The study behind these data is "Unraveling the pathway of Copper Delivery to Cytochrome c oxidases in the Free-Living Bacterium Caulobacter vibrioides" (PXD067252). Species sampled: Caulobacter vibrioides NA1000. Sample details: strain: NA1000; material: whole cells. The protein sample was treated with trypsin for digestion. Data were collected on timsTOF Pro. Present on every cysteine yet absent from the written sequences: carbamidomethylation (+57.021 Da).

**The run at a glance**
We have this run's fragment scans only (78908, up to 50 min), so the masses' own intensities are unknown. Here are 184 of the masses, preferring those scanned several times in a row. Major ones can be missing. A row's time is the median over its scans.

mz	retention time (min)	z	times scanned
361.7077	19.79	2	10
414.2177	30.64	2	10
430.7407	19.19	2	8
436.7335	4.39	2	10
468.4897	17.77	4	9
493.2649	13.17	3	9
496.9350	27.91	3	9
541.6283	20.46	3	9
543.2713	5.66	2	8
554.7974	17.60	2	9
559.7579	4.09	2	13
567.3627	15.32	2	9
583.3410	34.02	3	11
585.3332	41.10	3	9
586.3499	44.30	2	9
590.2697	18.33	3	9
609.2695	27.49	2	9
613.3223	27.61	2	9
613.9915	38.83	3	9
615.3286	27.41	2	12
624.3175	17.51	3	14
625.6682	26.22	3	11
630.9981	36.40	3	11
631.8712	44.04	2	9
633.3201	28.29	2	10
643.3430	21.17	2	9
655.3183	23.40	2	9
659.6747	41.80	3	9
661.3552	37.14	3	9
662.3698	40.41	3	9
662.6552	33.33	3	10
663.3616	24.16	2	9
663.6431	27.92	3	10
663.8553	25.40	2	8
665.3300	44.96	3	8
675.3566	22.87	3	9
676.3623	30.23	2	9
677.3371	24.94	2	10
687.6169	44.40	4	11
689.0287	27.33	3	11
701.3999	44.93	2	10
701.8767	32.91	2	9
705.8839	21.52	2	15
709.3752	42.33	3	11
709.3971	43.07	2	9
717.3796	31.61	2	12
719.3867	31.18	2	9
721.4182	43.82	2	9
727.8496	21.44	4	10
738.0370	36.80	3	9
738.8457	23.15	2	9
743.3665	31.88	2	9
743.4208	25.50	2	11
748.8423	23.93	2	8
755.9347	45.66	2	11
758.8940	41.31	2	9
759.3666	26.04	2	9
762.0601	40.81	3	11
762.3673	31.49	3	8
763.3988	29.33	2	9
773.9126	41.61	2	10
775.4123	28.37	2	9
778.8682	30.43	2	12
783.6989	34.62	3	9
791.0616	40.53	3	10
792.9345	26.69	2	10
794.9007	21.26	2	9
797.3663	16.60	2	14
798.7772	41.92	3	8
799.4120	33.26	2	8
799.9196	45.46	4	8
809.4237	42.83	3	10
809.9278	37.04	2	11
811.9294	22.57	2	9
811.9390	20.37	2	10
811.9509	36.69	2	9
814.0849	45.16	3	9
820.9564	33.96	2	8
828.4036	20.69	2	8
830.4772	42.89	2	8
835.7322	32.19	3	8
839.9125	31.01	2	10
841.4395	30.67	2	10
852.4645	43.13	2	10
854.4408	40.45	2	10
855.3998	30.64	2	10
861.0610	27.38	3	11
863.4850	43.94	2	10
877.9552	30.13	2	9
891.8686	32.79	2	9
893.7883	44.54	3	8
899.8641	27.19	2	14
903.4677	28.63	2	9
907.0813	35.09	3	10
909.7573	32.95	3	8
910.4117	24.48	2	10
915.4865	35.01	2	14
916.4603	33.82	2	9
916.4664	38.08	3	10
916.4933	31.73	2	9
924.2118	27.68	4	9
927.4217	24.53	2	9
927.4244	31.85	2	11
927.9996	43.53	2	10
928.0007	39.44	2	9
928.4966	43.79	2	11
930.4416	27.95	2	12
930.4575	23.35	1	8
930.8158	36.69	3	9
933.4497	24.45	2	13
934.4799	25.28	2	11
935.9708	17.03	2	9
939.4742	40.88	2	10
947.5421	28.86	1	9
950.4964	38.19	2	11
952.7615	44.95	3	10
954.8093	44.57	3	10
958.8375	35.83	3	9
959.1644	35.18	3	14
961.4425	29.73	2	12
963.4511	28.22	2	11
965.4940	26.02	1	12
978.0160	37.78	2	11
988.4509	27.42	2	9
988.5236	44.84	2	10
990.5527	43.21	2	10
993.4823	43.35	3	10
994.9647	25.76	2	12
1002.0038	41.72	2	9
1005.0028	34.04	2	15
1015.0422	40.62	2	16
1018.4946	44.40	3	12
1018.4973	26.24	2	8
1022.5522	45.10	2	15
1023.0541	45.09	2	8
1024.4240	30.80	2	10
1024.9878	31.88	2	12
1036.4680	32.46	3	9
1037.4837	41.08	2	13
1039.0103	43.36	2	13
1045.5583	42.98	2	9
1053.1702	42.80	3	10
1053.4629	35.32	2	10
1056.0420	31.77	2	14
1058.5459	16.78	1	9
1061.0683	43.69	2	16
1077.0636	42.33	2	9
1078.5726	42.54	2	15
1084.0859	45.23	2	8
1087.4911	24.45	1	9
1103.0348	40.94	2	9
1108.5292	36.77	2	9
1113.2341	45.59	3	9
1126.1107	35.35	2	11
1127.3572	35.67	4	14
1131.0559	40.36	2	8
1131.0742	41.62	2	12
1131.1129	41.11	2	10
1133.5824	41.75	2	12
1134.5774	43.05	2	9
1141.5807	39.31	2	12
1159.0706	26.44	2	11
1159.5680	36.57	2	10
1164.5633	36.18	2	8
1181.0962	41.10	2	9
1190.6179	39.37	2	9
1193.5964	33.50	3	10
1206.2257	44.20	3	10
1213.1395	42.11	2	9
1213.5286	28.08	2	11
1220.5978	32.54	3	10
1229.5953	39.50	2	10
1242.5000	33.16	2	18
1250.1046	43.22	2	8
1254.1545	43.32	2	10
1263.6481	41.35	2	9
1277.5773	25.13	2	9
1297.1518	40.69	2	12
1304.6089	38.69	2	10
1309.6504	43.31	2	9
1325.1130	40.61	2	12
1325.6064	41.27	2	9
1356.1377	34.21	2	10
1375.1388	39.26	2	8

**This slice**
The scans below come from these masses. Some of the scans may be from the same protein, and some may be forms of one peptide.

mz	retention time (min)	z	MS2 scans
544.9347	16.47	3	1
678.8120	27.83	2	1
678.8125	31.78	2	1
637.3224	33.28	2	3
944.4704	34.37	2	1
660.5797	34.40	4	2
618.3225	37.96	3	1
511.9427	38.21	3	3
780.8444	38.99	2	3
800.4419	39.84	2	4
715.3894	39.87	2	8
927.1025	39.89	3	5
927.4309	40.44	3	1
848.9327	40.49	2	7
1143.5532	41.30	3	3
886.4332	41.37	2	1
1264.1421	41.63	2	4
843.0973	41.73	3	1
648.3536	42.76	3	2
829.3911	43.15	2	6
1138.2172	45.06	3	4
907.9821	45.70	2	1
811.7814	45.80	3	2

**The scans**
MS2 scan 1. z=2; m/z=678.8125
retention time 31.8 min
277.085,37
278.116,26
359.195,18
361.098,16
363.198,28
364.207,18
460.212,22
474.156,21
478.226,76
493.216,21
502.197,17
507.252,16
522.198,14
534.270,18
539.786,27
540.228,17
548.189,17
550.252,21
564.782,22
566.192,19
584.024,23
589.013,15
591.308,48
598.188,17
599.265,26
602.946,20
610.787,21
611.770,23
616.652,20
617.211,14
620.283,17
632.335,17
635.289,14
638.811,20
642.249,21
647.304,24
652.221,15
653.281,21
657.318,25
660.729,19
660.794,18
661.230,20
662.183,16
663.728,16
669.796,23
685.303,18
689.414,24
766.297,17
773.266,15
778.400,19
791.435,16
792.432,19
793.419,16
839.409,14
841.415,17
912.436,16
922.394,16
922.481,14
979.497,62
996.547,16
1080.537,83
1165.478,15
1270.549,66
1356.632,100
Peak labels:
y(3) +STR: 363.198
y(4) +N[+0.9840]: 478.226
y(5) +L: 591.308
y(7) +SL: 791.435
y(8) +M: 922.481
y(9) +G: 979.497
y(10) +T: 1080.537
b(2) +M[+15.9949]E: 277.085
b(5) +TGM: 566.192
b(7) +SL: 766.297
y(4)-H2O: 460.212
b(5)-CH4SO: 502.197
b(5)-H2O: 548.189
b(11)-NH3: 1165.478
parent-H2O^2: 669.796
Peptide: M[+15.9949]ETGMSLLN[+0.9840]STR (confident)
Source protein: Elongation factor G (fusA, B8H414)

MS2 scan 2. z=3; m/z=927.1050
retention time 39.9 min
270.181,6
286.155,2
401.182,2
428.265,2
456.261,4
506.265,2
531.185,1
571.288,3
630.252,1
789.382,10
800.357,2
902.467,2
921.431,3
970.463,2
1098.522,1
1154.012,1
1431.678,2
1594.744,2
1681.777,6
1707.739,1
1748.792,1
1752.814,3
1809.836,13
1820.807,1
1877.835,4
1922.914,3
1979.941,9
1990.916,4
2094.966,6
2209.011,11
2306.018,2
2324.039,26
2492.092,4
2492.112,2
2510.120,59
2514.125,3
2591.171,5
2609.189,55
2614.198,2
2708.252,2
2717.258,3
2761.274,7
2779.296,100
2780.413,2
Peak labels:
y(4): 506.265
y(7) +PAD: 789.382
y(8) +I: 902.467
y(12): 1431.678
y(13) +Y: 1594.744
y(14) +S: 1681.777
y(15) +A: 1752.814
y(16) +G: 1809.836
y(17) +L: 1922.914
y(18) +G: 1979.941
y(19) +D: 2094.966
y(20) +N: 2209.011
y(21) +D: 2324.039
y(22) +W: 2510.120
y(23) +V: 2609.189
y(24) +V: 2708.252
b(3) +AVV: 270.181
b(4) +W: 456.261
b(5) +D: 571.288
b(7) +ND: 800.357
b(9) +GL: 970.463
b(11) +GA: 1098.522
b(16): 1748.792
b(17) +E: 1877.835
b(18) +I: 1990.916
y(21)-H2O: 2306.018
y(21)-NH3^2: 1154.012
y(22)-H2O: 2492.112
y(23)-H2O: 2591.171
a(4): 428.265
parent-NH3^3: 921.431
parent: 2779.296
VW internal: 286.155
VWD internal: 401.182
WDND internal: 531.185
Peptide: AVVWDNDGLGASYRDEEIPADLMDK (confident)
Source protein: Elongation factor G (fusA, B8H414)

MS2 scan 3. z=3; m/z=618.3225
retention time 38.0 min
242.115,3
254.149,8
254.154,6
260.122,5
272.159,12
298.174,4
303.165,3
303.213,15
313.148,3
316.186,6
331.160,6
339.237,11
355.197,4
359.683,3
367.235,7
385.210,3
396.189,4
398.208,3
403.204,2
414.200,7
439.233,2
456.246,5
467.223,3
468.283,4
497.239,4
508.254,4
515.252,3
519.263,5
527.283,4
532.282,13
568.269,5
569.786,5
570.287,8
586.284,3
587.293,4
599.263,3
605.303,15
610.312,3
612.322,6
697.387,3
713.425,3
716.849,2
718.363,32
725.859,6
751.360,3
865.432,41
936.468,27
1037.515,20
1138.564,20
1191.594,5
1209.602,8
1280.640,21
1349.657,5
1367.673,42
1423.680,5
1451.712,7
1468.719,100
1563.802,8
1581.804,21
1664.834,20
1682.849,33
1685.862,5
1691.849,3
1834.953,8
Peak labels:
y(2) +KR: 303.213
y(4) +ND: 532.282
y(5) +W: 718.363
y(5)^2: 359.683
y(6) +F: 865.432
y(7) +A: 936.468
y(8) +T: 1037.515
y(8)^2: 519.263
y(9) +T: 1138.564
y(9)^2: 569.786
y(10) +A: 1209.602
y(10)^2: 605.303
y(11) +A: 1280.640
y(12) +S: 1367.673
y(13) +T: 1468.719
y(14) +I: 1581.804
y(15) +T: 1682.849
b(3) +GIT: 272.159
y(4)-NH3: 515.252
y(10)-H2O: 1191.594
y(12)-H2O: 1349.657
y(13)-H2O^2: 725.859
y(14)-H2O: 1563.802
y(15)-H2O: 1664.834
b(3)-H2O: 254.149
b(4)-H2O: 367.235
b(5)-H2O: 468.283
b(8)-H2O: 697.387
parent-H2O^3: 612.322
TSA-H2O internal: 242.115
TSA internal: 260.122
TIT-H2O internal: 298.174
TIT internal: 316.186
TSAA internal: 331.160
Peptide: GITITSAATTAFWNDKR (confident)
Source protein: Elongation factor G (fusA, B8H414)

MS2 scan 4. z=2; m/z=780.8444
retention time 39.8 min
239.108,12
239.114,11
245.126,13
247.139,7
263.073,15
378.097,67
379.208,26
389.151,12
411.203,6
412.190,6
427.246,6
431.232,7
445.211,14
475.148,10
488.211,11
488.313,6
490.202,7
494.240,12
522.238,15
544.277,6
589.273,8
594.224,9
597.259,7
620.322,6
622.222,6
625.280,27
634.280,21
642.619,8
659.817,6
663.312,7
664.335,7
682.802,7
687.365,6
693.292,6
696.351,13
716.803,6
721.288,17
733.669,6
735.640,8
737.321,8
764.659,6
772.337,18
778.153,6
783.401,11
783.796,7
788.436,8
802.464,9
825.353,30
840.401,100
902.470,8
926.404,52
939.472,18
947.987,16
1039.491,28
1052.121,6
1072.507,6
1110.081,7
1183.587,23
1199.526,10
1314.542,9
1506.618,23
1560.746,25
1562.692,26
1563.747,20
Peak labels:
y(5): 696.351
y(7) +GS: 840.401
y(8) +V: 939.472
y(10) +PF: 1183.587
b(2) +M[+15.9949]D: 263.073
b(3) +D: 378.097
b(4) +P: 475.148
b(5) +F: 622.222
b(6) +V: 721.288
y(7)-NH3^2: 412.190
a(5): 594.224
a(6): 693.292
parent-NH3^2: 772.337
LTFC internal: 522.238
Peptide: M[+15.9949]DDPFVGSLTFCR (confident)
Source protein: Elongation factor G (fusA, B8H414)

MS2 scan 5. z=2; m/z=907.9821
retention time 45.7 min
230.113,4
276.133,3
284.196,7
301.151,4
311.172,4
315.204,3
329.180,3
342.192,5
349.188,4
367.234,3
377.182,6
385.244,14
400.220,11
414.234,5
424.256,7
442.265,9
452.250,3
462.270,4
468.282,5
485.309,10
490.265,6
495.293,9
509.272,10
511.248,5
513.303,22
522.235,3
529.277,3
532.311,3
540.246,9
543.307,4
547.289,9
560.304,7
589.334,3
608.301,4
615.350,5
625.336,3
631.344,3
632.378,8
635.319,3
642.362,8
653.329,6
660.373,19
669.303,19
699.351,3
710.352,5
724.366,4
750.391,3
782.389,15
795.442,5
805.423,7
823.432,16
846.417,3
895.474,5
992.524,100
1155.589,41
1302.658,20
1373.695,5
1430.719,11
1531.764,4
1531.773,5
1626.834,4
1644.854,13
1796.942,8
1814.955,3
Peak labels:
y(4): 452.250
y(5) +G: 509.272
y(6) +C: 669.303
y(7) +L: 782.389
y(8) +I: 895.474
y(9) +P: 992.524
y(10) +Y: 1155.589
y(11) +F: 1302.658
y(12) +A: 1373.695
y(13) +G: 1430.719
y(14) +T: 1531.764
y(15) +L: 1644.854
b(3) +AVL: 284.196
b(4) +T: 385.244
b(5) +G: 442.265
b(6) +A: 513.303
b(7) +F: 660.373
b(8) +Y: 823.432
y(15)-H2O: 1626.834
b(4)-H2O: 367.234
b(5)-H2O: 424.256
b(6)-H2O: 495.293
b(7)-H2O: 642.362
b(8)-H2O: 805.423
a(6): 485.309
a(7): 632.378
a(8): 795.442
parent: 1814.955
TGA internal: 230.113
GAF internal: 276.133
TGAF internal: 377.182
Peptide: AVLTGAFYPILCGSAFK (confident)
Source protein: Elongation factor G (fusA, B8H414)

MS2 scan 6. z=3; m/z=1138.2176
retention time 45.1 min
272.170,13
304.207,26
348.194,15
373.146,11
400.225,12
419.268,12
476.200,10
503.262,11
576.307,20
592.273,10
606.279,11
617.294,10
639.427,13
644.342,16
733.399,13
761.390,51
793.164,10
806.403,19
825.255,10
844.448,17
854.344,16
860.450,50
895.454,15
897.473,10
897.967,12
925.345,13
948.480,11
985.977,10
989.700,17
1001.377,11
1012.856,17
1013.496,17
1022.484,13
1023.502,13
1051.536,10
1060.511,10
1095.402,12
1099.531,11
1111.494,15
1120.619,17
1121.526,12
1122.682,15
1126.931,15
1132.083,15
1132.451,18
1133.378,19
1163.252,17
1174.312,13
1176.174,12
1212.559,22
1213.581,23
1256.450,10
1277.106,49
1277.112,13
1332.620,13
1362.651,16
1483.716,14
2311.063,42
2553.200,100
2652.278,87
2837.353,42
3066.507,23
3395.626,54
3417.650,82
Peak labels:
y(12)^2: 644.342
y(21): 2311.063
y(22)^2 +L: 1212.559
y(23) +E: 2553.200
y(23)^2: 1277.106
y(24) +V: 2652.278
y(26) +NA: 2837.353
y(27)^2 +E: 1483.716
b(3) +AYL: 348.194
b(5) +VE: 576.307
b(7) +NA: 761.390
b(8) +V: 860.450
b(12): 1332.620
Peptide: AYLVENAVELDDDAMEAYLGGEEPSIETIKK (probable)
Source protein: Elongation factor G (fusA, B8H414)

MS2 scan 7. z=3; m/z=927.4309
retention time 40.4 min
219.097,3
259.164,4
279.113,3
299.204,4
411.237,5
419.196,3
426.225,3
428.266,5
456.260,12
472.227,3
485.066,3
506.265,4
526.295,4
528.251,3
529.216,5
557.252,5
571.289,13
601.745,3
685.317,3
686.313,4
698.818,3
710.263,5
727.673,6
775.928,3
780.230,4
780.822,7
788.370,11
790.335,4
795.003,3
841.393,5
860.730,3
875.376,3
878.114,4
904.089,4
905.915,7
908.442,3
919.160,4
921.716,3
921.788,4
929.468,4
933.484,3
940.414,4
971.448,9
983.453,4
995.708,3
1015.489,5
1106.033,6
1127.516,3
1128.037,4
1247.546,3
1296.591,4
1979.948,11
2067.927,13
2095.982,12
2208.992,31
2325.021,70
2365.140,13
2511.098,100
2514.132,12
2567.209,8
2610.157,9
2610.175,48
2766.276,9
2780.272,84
Peak labels: -
Peptide: no confident match

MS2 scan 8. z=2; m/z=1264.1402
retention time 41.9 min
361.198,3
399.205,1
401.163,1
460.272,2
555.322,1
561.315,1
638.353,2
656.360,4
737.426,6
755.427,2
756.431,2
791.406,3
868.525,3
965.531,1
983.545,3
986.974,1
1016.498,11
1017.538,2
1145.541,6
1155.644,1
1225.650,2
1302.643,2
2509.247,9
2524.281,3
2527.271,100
Peak labels:
y(2) +WR: 361.198
y(3) +V: 460.272
y(4) +T: 561.315
y(6) +TE: 791.406
y(11): 1302.643
y(18)^2: 986.974
b(6): 555.322
b(7) +T: 656.360
b(8) +V: 755.427
b(9) +L: 868.525
b(10) +D: 983.545
b(13) +GNA: 1225.650
b(7)-H2O: 638.353
b(8)-H2O: 737.426
b(10)-H2O: 965.531
parent: 2527.271
Peptide: VLDGAVTVLDGNAGVEPQ[+0.9840]TETVWR (likely)
Source protein: Elongation factor G (fusA, B8H414), if the peptide is right

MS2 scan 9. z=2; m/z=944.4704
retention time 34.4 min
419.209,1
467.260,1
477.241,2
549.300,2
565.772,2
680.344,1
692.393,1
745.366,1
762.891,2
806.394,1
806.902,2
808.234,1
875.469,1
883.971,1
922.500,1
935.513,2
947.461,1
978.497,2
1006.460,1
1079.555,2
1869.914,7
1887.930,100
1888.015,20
Peak labels:
y(4): 477.241
y(9): 978.497
y(10) +T: 1079.555
y(14)^2: 762.891
y(15)^2 +S: 806.394
b(5): 549.300
b(6) +M: 680.344
b(15)^2: 806.902
parent: 1887.930
Peptide: IYSGKMETGMSLLNSTR (probable)
Source protein: Elongation factor G (fusA, B8H414)

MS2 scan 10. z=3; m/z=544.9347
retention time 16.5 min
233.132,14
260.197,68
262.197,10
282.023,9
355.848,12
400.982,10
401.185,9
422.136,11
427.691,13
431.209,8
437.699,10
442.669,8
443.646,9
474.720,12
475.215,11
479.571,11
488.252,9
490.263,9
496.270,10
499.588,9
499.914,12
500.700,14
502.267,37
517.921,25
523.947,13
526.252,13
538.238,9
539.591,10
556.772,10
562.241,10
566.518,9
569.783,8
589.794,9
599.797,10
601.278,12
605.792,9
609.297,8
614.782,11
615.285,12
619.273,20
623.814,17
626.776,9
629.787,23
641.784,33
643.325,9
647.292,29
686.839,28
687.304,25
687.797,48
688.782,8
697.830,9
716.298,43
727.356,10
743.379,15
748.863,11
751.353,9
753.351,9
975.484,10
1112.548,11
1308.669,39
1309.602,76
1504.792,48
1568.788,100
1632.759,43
Peak labels:
y(2) +IK: 260.197
y(8): 975.484
y(8)^2: 488.252
y(9) +H: 1112.548
y(9)^2: 556.772
y(11)^2 +LM[+15.9949]: 686.839
y(12)^2 +L: 743.379
b(10)^2: 629.787
b(11)^2 +D: 687.304
y(11)-CH4SO: 1308.669
b(11)-CH4SO: 1309.602
a(2): 233.132
Peptide: M[+15.9949]LLM[+15.9949]HSNNREDIK (confident)
Source protein: Elongation factor G (fusA, B8H414)

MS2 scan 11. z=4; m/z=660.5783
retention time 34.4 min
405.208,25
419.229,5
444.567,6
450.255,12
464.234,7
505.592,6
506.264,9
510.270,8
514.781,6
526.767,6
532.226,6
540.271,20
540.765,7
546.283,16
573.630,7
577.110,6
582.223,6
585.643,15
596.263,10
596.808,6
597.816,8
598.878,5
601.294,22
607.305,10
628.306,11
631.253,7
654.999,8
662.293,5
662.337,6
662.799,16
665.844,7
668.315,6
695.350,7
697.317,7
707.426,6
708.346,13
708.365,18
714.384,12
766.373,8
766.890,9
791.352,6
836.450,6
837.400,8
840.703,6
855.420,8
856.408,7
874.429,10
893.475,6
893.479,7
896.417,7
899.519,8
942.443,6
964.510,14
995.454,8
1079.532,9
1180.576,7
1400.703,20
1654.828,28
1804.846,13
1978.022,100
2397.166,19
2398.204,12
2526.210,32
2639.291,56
Peak labels:
y(3) +TER: 405.208
y(4) +T: 506.264
y(5) +T: 607.305
y(6) +T: 708.346
y(7) +K: 836.450
y(8) +G: 893.475
y(9) +A: 964.510
y(10) +D: 1079.532
y(10)^2: 540.271
y(11)^2 +I: 596.808
y(13) +AH: 1400.703
y(14)^2 +M: 766.373
y(18)^3: 654.999
y(21) +DYR: 2397.166
y(22) +E: 2526.210
b(8): 995.454
parent: 2639.291
Peptide: IEDYRNFGIMAHIDAGKTTTTER (confident)
Source protein: Elongation factor G (fusA, B8H414)

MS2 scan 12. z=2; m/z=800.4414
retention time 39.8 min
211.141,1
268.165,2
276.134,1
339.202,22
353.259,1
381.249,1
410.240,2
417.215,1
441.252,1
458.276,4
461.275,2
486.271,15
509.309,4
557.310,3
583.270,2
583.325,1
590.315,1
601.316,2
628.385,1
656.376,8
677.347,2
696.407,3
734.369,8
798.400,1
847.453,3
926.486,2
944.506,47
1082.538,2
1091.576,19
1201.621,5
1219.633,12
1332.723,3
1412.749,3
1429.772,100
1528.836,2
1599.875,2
Peak labels:
y(4): 461.275
y(5) +E: 590.315
y(6) +S: 677.347
y(7) +G: 734.369
y(8) +I: 847.453
y(9) +P: 944.506
y(10) +F: 1091.576
y(11) +Q: 1219.633
y(12) +I: 1332.723
y(13) +P: 1429.772
y(14) +V: 1528.836
b(3) +AVP: 268.165
b(4) +I: 381.249
b(5) +Q: 509.309
b(6) +F: 656.376
y(9)-H2O: 926.486
y(11)-H2O: 1201.621
y(11)-H2O^2: 601.316
y(13)-NH3: 1412.749
a(6): 628.385
parent: 1599.875
QF internal: 276.134
PIQ internal: 339.202
PIQF internal: 486.271
PIQFP internal: 583.325
PIQFPI internal: 696.407
Peptide: AVPIQFPIGSESNLK (confident)
Source protein: Elongation factor G (fusA, B8H414)

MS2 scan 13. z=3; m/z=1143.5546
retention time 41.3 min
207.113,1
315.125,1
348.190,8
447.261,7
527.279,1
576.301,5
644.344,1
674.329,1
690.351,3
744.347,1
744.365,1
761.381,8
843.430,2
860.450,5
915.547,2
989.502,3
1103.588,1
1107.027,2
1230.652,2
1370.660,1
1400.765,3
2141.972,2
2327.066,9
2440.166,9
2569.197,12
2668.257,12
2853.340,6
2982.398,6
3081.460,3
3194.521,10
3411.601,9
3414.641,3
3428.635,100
Compared with scan 6, this peptide measures about 16.01 Da heavier. Shared peaks include scan 6's b(3), b(5), b(7), b(8) and y(12)^2. Shifted by that mass: that scan's y(21) to 2327.066, y(23) to 2569.197, y(24) to 2668.257, y(26) to 2853.340.
Peak labels:
y(8): 915.547
y(11) +GEE: 1230.652
y(12)^2 +G: 644.344
y(13) +L: 1400.765
y(21): 2327.066
y(22) +L: 2440.166
y(23) +E: 2569.197
y(24) +V: 2668.257
y(26) +NA: 2853.340
y(27) +E: 2982.398
y(28) +V: 3081.460
y(29) +L: 3194.521
b(3) +AYL: 348.190
b(4) +V: 447.261
b(5) +E: 576.301
b(6) +N: 690.351
b(7) +A: 761.381
b(8) +V: 860.450
b(9) +E: 989.502
b(19): 2141.972
b(7)-NH3: 744.365
b(8)-NH3: 843.430
a(2): 207.113
parent: 3428.635
Peptide: AYLVENAVELDDDAM[+15.9949]EAYLGGEEPSIETIKK (probable)
Source protein: Elongation factor G (fusA, B8H414)

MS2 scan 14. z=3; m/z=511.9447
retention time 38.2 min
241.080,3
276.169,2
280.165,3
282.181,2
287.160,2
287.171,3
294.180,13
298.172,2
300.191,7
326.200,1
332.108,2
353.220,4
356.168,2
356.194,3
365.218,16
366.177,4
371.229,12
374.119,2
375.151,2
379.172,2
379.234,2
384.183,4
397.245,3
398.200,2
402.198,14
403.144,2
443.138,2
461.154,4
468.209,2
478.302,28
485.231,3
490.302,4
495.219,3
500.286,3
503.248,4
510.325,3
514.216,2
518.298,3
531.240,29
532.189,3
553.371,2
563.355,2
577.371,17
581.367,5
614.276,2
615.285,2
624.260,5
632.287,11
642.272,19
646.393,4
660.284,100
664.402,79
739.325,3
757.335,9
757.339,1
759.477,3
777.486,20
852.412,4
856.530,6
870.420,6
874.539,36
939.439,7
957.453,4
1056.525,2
Peak labels:
y(2) +FK: 294.180
y(3) +A: 365.218
y(4) +L: 478.302
y(5) +V: 577.371
y(6) +S: 664.402
y(7) +L: 777.486
y(8) +P: 874.539
b(3) +KAS: 287.171
b(4) +D: 402.198
b(5) +E: 531.240
b(6) +E: 660.284
b(7) +P: 757.335
b(7)^2: 379.172
b(8) +L: 870.420
b(9) +S: 957.453
b(10) +V: 1056.525
y(2)-H2O: 276.169
y(6)-H2O: 646.393
y(7)-H2O: 759.477
y(8)-H2O: 856.530
b(5)-NH3: 514.216
b(6)-H2O: 642.272
b(7)-H2O: 739.325
b(8)-H2O: 852.412
b(9)-H2O: 939.439
a(5): 503.248
a(6): 632.287
LSV-H2O internal: 282.181
LSV internal: 300.191
SDE internal: 332.108
SVLA internal: 371.229
DEE internal: 374.119
PLSV internal: 397.245
ASDE internal: 403.144
SDEE internal: 461.154
PLSVL internal: 510.325
PLSVLA internal: 581.367
Peptide: KASDEEPLSVLAFK (confident)
Source protein: Elongation factor G (fusA, B8H414)

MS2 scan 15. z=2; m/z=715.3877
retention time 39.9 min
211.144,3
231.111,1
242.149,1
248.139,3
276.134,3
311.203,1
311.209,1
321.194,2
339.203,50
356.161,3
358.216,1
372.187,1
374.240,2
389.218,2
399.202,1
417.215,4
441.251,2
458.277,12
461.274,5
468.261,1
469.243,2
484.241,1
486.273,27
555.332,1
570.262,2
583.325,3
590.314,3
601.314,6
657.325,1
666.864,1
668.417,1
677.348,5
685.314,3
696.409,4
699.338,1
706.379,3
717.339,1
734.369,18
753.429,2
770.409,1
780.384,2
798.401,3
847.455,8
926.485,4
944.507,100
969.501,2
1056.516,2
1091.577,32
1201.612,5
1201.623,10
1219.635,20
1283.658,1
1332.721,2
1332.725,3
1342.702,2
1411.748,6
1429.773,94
Compared with scan 12, the neutral mass is about 170.11 Da lighter. Shared peaks include that scan's y(5), y(6), y(7), y(8), y(9), y(10), y(11) and y(12). Moved by the same mass: that scan's b(4) to 211.144 (b(2) here), b(5) to 339.203 (b(3) here), b(6) to 486.273 (b(4) here).
Peak labels:
y(3) +NLK: 374.240
y(4) +S: 461.274
y(5) +E: 590.314
y(6) +S: 677.348
y(7) +G: 734.369
y(8) +I: 847.455
y(9) +P: 944.507
y(10) +F: 1091.577
y(11) +Q: 1219.635
y(12) +I: 1332.721
y(12)^2: 666.864
b(2) +PI: 211.144
b(3) +Q: 339.203
b(4) +F: 486.273
b(5) +P: 583.325
b(6) +I: 696.409
b(7) +G: 753.429
b(9) +SE: 969.501
b(12) +SNL: 1283.658
y(7)-NH3: 717.339
y(9)-H2O: 926.485
y(11)-H2O: 1201.623
y(11)-H2O^2: 601.314
b(3)-H2O: 321.194
b(4)-H2O: 468.261
b(4)-NH3: 469.243
a(3): 311.209
a(4): 458.277
a(5): 555.332
a(6): 668.417
parent-H2O^2: 706.379
parent: 1429.773
IQ internal: 242.149
QF-CO internal: 248.139
QF internal: 276.134
FPI internal: 358.216
IQF internal: 389.218
PIGSE internal: 484.241
Peptide: PIQFPIGSESNLK (confident)
Source protein: Elongation factor G (fusA, B8H414)

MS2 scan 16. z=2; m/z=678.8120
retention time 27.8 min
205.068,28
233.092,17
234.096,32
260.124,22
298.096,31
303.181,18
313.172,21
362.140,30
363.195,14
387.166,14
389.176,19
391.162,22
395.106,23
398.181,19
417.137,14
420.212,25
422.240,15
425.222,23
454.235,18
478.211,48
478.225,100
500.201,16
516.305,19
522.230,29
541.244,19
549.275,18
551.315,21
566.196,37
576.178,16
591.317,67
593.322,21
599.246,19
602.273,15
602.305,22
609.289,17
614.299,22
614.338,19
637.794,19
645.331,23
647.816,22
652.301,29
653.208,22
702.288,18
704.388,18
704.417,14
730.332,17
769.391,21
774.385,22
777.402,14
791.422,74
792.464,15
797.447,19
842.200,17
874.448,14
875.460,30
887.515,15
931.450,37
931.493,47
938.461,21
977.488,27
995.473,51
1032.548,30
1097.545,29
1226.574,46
The same precursor as scan 1, but 4 min earlier. A modification may sit on another residue here, which would move the fragments between the two sites. The peaks in common include that scan's b(5), y(3), y(4), y(5) and y(7).
Peak labels:
y(3) +STR: 363.195
y(4) +N[+0.9840]: 478.225
y(5) +L: 591.317
y(6) +L: 704.388
y(7) +S: 791.422
y(8) +M[+15.9949]: 938.461
y(9) +G: 995.473
b(3) +MET: 362.140
b(5) +GM[+15.9949]: 566.196
y(7)-NH3: 774.385
y(9)-H2O: 977.488
a(2): 233.092
Peptide: METGM[+15.9949]SLLN[+0.9840]STR (confident)
Source protein: Elongation factor G (fusA, B8H414)

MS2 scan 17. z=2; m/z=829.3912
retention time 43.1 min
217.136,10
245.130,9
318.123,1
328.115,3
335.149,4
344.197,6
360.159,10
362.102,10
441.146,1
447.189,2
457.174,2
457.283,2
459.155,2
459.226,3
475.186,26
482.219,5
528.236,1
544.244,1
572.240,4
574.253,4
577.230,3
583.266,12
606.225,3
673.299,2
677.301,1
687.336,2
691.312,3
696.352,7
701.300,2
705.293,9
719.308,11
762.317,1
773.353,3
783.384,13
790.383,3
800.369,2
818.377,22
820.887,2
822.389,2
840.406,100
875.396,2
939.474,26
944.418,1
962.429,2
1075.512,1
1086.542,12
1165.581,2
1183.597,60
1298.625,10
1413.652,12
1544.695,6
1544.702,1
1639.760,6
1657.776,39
Against scan 4, the neutral mass is about 97.09 Da heavier. The peaks in common include scan 4's y(5), y(7), y(8) and y(10). Shifted by that mass: scan 4's b(2) to 360.159 (b(3) here), b(3) to 475.186 (b(4) here), b(4) to 572.240 (b(5) here), b(5) to 719.308 (b(6) here), b(6) to 818.377 (b(7) here).
Peak labels:
y(2) +CR: 335.149
y(3) +F: 482.219
y(4) +T: 583.266
y(5) +L: 696.352
y(6) +S: 783.384
y(7) +G: 840.406
y(8) +V: 939.474
y(9) +F: 1086.542
y(10) +P: 1183.597
y(11) +D: 1298.625
y(12) +D: 1413.652
y(13) +M: 1544.695
b(2) +IM: 245.130
b(3) +D: 360.159
b(4) +D: 475.186
b(5) +P: 572.240
b(6) +F: 719.308
b(7) +V: 818.377
b(8) +G: 875.396
b(9) +S: 962.429
b(10) +L: 1075.512
y(2)-NH3: 318.123
y(7)-H2O: 822.389
y(10)-H2O: 1165.581
b(4)-H2O: 457.174
b(6)-H2O: 701.300
b(7)-H2O: 800.369
b(9)-H2O: 944.418
a(2): 217.136
a(4): 447.189
a(5): 544.244
a(6): 691.312
a(7): 790.383
parent: 1657.776
DDP internal: 328.115
PFV internal: 344.197
MDD internal: 362.102
MDDP internal: 459.155
DPFV internal: 459.226
Peptide: IMDDPFVGSLTFCR (confident)
Source protein: Elongation factor G (fusA, B8H414)

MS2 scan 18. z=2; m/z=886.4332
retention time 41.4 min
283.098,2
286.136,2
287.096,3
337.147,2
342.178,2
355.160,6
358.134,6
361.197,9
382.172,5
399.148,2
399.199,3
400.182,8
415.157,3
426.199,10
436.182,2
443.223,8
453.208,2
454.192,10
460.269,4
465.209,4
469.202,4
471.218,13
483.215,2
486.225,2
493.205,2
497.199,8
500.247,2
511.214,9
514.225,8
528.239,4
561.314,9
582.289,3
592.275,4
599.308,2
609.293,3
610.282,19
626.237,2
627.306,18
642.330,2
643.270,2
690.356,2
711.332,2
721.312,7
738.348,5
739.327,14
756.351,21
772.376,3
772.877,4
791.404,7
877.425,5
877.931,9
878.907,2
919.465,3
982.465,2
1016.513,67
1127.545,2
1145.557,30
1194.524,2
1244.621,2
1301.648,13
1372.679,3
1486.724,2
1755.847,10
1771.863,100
Peak labels:
y(2) +WR: 361.197
y(3) +V: 460.269
y(4) +T: 561.314
y(5) +E: 690.356
y(6) +T: 791.404
y(7) +Q: 919.465
y(8) +P: 1016.513
y(9) +E: 1145.557
y(10) +V: 1244.621
y(11) +G: 1301.648
y(12) +A: 1372.679
y(13) +N: 1486.724
y(14)^2 +G: 772.376
b(3) +LDG: 286.136
b(4) +N: 400.182
b(5) +A: 471.218
b(6) +G: 528.239
b(7) +V: 627.306
b(8) +E: 756.351
y(8)-NH3^2: 500.247
y(9)-H2O: 1127.545
y(11)-H2O^2: 642.330
b(4)-H2O: 382.172
b(5)-H2O: 453.208
b(5)-NH3: 454.192
b(6)-NH3: 511.214
b(7)-H2O: 609.293
b(7)-NH3: 610.282
b(8)-H2O: 738.348
b(8)-NH3: 739.327
b(12)-NH3: 1194.524
a(5): 443.223
parent-H2O^2: 877.425
parent: 1771.863
DGN internal: 287.096
NAGV internal: 342.178
EPQ internal: 355.160
DGNA internal: 358.134
y(14)^2 iso1: 772.877
parent-H2O^2 iso1: 877.931
Peptide: LDGNAGVEPQTETVWR (confident)
Source protein: Elongation factor G (fusA, B8H414)

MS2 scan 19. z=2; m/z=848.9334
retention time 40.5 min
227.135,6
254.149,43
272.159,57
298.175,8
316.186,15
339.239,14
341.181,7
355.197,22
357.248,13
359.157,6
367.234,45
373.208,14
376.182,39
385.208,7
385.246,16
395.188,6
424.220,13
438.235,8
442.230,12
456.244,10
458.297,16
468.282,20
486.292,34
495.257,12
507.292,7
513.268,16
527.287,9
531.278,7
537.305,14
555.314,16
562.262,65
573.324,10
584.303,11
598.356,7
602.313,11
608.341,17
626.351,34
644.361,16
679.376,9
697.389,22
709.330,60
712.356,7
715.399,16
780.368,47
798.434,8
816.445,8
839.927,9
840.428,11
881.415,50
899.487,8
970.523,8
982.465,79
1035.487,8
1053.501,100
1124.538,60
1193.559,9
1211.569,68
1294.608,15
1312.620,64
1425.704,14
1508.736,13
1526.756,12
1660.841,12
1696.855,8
Compared with scan 3, this peptide measures about 156.09 Da lighter. Recurring here: that scan's b(3). Shifted by that mass: that scan's y(4) to 376.182 (y(3) here), y(5) to 562.262 (y(4) here), y(6) to 709.330 (y(5) here), y(7) to 780.368 (y(6) here), y(8) to 881.415 (y(7) here).
Peak labels:
y(3) +NDK: 376.182
y(4) +W: 562.262
y(5) +F: 709.330
y(6) +A: 780.368
y(7) +T: 881.415
y(8) +T: 982.465
y(9) +A: 1053.501
y(10) +A: 1124.538
y(11) +S: 1211.569
y(12) +T: 1312.620
y(13) +I: 1425.704
y(14) +T: 1526.756
b(3) +GIT: 272.159
b(4) +I: 385.246
b(5) +T: 486.292
b(6) +S: 573.324
b(7) +A: 644.361
b(8) +A: 715.399
b(9) +T: 816.445
y(3)-NH3: 359.157
y(9)-H2O: 1035.487
y(11)-H2O: 1193.559
y(12)-H2O: 1294.608
y(14)-H2O: 1508.736
b(3)-H2O: 254.149
b(4)-H2O: 367.234
b(5)-H2O: 468.282
b(6)-H2O: 555.314
b(7)-H2O: 626.351
b(8)-H2O: 697.389
b(9)-H2O: 798.434
b(10)-H2O: 899.487
b(11)-H2O: 970.523
a(4): 357.248
a(5): 458.297
parent-H2O^2: 839.927
parent: 1696.855
TIT-H2O internal: 298.175
TIT internal: 316.186
ITSA internal: 373.208
parent-H2O^2 iso1: 840.428
Peptide: GITITSAATTAFWNDK (confident)
Source protein: Elongation factor G (fusA, B8H414)

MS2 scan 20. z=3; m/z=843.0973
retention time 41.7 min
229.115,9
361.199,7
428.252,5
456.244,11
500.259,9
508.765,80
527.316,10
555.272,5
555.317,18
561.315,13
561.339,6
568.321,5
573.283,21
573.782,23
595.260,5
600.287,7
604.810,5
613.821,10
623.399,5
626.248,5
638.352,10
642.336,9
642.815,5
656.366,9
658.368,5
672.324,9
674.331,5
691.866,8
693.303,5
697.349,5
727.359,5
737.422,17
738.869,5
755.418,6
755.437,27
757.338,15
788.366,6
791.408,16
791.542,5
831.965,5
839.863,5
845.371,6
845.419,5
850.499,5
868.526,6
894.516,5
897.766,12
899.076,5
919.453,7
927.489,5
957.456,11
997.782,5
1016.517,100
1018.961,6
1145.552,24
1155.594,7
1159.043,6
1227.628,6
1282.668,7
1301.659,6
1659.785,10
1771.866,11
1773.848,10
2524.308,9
Compared with scan 18, this peptide measures about 755.42 Da heavier. Recurring here: scan 18's y(2), y(4), y(6), y(7), y(8), y(9) and y(11). Shifted by that mass: scan 18's b(4) to 1155.594 (b(12) here).
Peak labels:
y(2) +WR: 361.199
y(4) +TV: 561.315
y(6) +TE: 791.408
y(7) +Q: 919.453
y(8) +P: 1016.517
y(8)^2: 508.765
y(9) +E: 1145.552
y(9)^2: 573.283
y(11) +GV: 1301.659
y(15): 1659.785
b(5): 456.244
b(6) +V: 555.317
b(7) +T: 656.366
b(8) +V: 755.437
b(9) +L: 868.526
b(12) +DGN[+0.9840]: 1155.594
y(10)-H2O^2: 613.821
y(11)-NH3^2: 642.815
b(7)-H2O: 638.352
b(8)-H2O: 737.422
b(9)-H2O: 850.499
a(5): 428.252
y(9)^2 iso1: 573.782
Peptide: VLDGAVTVLDGN[+0.9840]AGVEPQTETVWR (probable)
Source protein: Elongation factor G (fusA, B8H414)

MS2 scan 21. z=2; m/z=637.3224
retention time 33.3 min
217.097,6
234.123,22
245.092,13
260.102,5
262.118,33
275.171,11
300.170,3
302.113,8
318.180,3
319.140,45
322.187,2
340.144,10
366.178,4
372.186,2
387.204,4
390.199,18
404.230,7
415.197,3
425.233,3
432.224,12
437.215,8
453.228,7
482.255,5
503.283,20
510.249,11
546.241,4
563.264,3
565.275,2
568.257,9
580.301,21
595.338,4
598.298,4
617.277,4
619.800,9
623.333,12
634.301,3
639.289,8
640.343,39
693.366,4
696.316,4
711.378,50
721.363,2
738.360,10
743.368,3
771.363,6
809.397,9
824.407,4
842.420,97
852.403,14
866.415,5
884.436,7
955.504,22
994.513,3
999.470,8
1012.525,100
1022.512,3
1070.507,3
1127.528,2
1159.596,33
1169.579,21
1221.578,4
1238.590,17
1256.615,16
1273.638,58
Peak labels:
y(3) +AGK: 275.171
y(4) +D: 390.199
y(5) +I: 503.283
y(6) +H: 640.343
y(7) +A: 711.378
y(8) +M: 842.420
y(9) +I: 955.504
y(10) +G: 1012.525
y(11) +F: 1159.596
y(11)^2: 580.301
b(2) +NF: 262.118
b(3) +G: 319.140
b(4) +I: 432.224
b(5) +M: 563.264
b(6) +A: 634.301
b(7) +H: 771.363
b(8) +I: 884.436
b(9) +D: 999.470
b(10) +A: 1070.507
b(11) +G: 1127.528
y(4)-H2O: 372.186
y(7)-H2O: 693.366
y(8)-H2O: 824.407
y(10)-H2O: 994.513
b(2)-NH3: 245.092
b(3)-NH3: 302.113
b(4)-NH3: 415.197
b(5)-NH3: 546.241
b(6)-NH3: 617.277
a(2): 234.123
a(4): 404.230
a(7): 743.368
parent: 1273.638
FGI internal: 318.180
AHI internal: 322.187
MAH internal: 340.144
HID internal: 366.178
AHID internal: 437.215
IMAH internal: 453.228
Peptide: NFGIMAHIDAGK (confident)
Source protein: Elongation factor G (fusA, B8H414)

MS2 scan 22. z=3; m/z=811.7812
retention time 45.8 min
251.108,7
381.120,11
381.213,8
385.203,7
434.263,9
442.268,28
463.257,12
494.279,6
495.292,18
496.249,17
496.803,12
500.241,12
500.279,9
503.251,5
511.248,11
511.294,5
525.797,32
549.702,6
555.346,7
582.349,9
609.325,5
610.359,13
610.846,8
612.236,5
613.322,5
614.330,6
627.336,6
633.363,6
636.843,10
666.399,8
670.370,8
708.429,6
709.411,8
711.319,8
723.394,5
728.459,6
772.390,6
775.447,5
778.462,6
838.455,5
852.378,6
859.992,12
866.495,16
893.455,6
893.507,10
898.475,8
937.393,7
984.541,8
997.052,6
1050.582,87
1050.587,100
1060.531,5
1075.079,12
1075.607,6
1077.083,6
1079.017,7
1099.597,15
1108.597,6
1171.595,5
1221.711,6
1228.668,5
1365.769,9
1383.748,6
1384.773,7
Peak labels:
y(4): 442.268
y(5) +I: 555.346
y(6) +D: 670.370
y(8) +PV: 866.495
y(10) +PS: 1050.582
y(10)^2: 525.797
y(20)^2: 1075.079
b(5): 495.292
b(7) +LD: 723.394
b(9) +AV: 893.507
b(13): 1383.748
PSPV internal: 381.213
PSPVDI internal: 609.325
Peptide: GVQPLLDAVVDYLPSPVDIPPTK (probable)
Source protein: Elongation factor G (fusA, B8H414)

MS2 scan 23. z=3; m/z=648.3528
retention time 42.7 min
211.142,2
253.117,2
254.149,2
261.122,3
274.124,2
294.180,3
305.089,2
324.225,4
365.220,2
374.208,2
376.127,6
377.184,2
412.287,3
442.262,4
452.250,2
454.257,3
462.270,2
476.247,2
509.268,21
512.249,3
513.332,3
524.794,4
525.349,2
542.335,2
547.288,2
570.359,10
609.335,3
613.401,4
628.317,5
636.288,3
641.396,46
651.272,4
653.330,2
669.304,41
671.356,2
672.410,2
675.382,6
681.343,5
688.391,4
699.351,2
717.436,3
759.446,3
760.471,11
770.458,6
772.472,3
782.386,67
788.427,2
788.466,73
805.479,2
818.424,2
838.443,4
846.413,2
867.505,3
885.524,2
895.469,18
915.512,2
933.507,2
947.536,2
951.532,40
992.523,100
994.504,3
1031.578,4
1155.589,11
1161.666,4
Against scan 5, this peptide measures about 128.09 Da heavier. Shared peaks include that scan's y(4), y(5), y(6), y(7), y(8), y(9) and y(10). Moved by the same mass: scan 5's b(3) to 412.287 (b(4) here), b(4) to 513.332 (b(5) here), b(5) to 570.359 (b(6) here), b(6) to 641.396 (b(7) here), b(7) to 788.466 (b(8) here).
Peak labels:
y(2) +FK: 294.180
y(3) +A: 365.220
y(4) +S: 452.250
y(5) +G: 509.268
y(6) +C: 669.304
y(7) +L: 782.386
y(8) +I: 895.469
y(9) +P: 992.523
y(10) +Y: 1155.589
b(4): 412.287
b(5) +T: 513.332
b(6) +G: 570.359
b(7) +A: 641.396
b(8) +F: 788.466
b(9) +Y: 951.532
b(10)^2 +P: 524.794
b(11) +I: 1161.666
b(8)-H2O: 770.458
b(9)-H2O: 933.507
a(7): 613.401
a(8): 760.471
PI internal: 211.142
YP internal: 261.122
LC internal: 274.124
CGS internal: 305.089
PIL internal: 324.225
YPI internal: 374.208
CGSA internal: 376.127
TGAF internal: 377.184
Peptide: KAVLTGAFYPILCGSAFK (confident)
Source protein: Elongation factor G (fusA, B8H414)

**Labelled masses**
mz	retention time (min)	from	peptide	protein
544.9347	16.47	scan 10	M[+15.9949]LLM[+15.9949]HSNNREDIK	fusA
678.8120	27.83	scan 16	METGM[+15.9949]SLLN[+0.9840]STR	fusA
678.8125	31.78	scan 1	M[+15.9949]ETGMSLLN[+0.9840]STR	fusA
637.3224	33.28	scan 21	NFGIMAHIDAGK	fusA
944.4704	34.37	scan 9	IYSGKMETGMSLLNSTR	fusA
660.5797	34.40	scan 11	IEDYRNFGIMAHIDAGKTTTTER	fusA
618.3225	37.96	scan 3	GITITSAATTAFWNDKR	fusA
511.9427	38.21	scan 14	KASDEEPLSVLAFK	fusA
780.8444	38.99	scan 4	M[+15.9949]DDPFVGSLTFCR	fusA
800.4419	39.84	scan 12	AVPIQFPIGSESNLK	fusA
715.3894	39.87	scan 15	PIQFPIGSESNLK	fusA
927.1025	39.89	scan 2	AVVWDNDGLGASYRDEEIPADLMDK	fusA
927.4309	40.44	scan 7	unlabelled	-
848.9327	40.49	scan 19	GITITSAATTAFWNDK	fusA
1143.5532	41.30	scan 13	AYLVENAVELDDDAM[+15.9949]EAYLGGEEPSIETIKK	fusA
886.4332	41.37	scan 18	LDGNAGVEPQTETVWR	fusA
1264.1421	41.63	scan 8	VLDGAVTVLDGNAGVEPQ[+0.9840]TETVWR (uncertain)	fusA, if the peptide is right
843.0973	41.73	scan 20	VLDGAVTVLDGN[+0.9840]AGVEPQTETVWR	fusA
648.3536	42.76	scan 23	KAVLTGAFYPILCGSAFK	fusA
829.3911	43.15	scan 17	IMDDPFVGSLTFCR	fusA
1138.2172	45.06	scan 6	AYLVENAVELDDDAMEAYLGGEEPSIETIKK	fusA
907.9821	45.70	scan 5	AVLTGAFYPILCGSAFK	fusA
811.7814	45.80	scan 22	GVQPLLDAVVDYLPSPVDIPPTK	fusA

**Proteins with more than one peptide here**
- Scans 1, 2, 3, 4, 5, 6, 9, 10, 11, 12, 13, 14, 15, 16, 17, 18, 19, 20, 21, 22 and 23: 19 peptides of Elongation factor G (fusA, B8H414). These scans cover residues 7-29, 60-76, 98-121, 159-173, 183-207, 213-243, 247-264, 267-289, 302-346 and 355-367 of its 692 residues. Scan 8 may belong here too.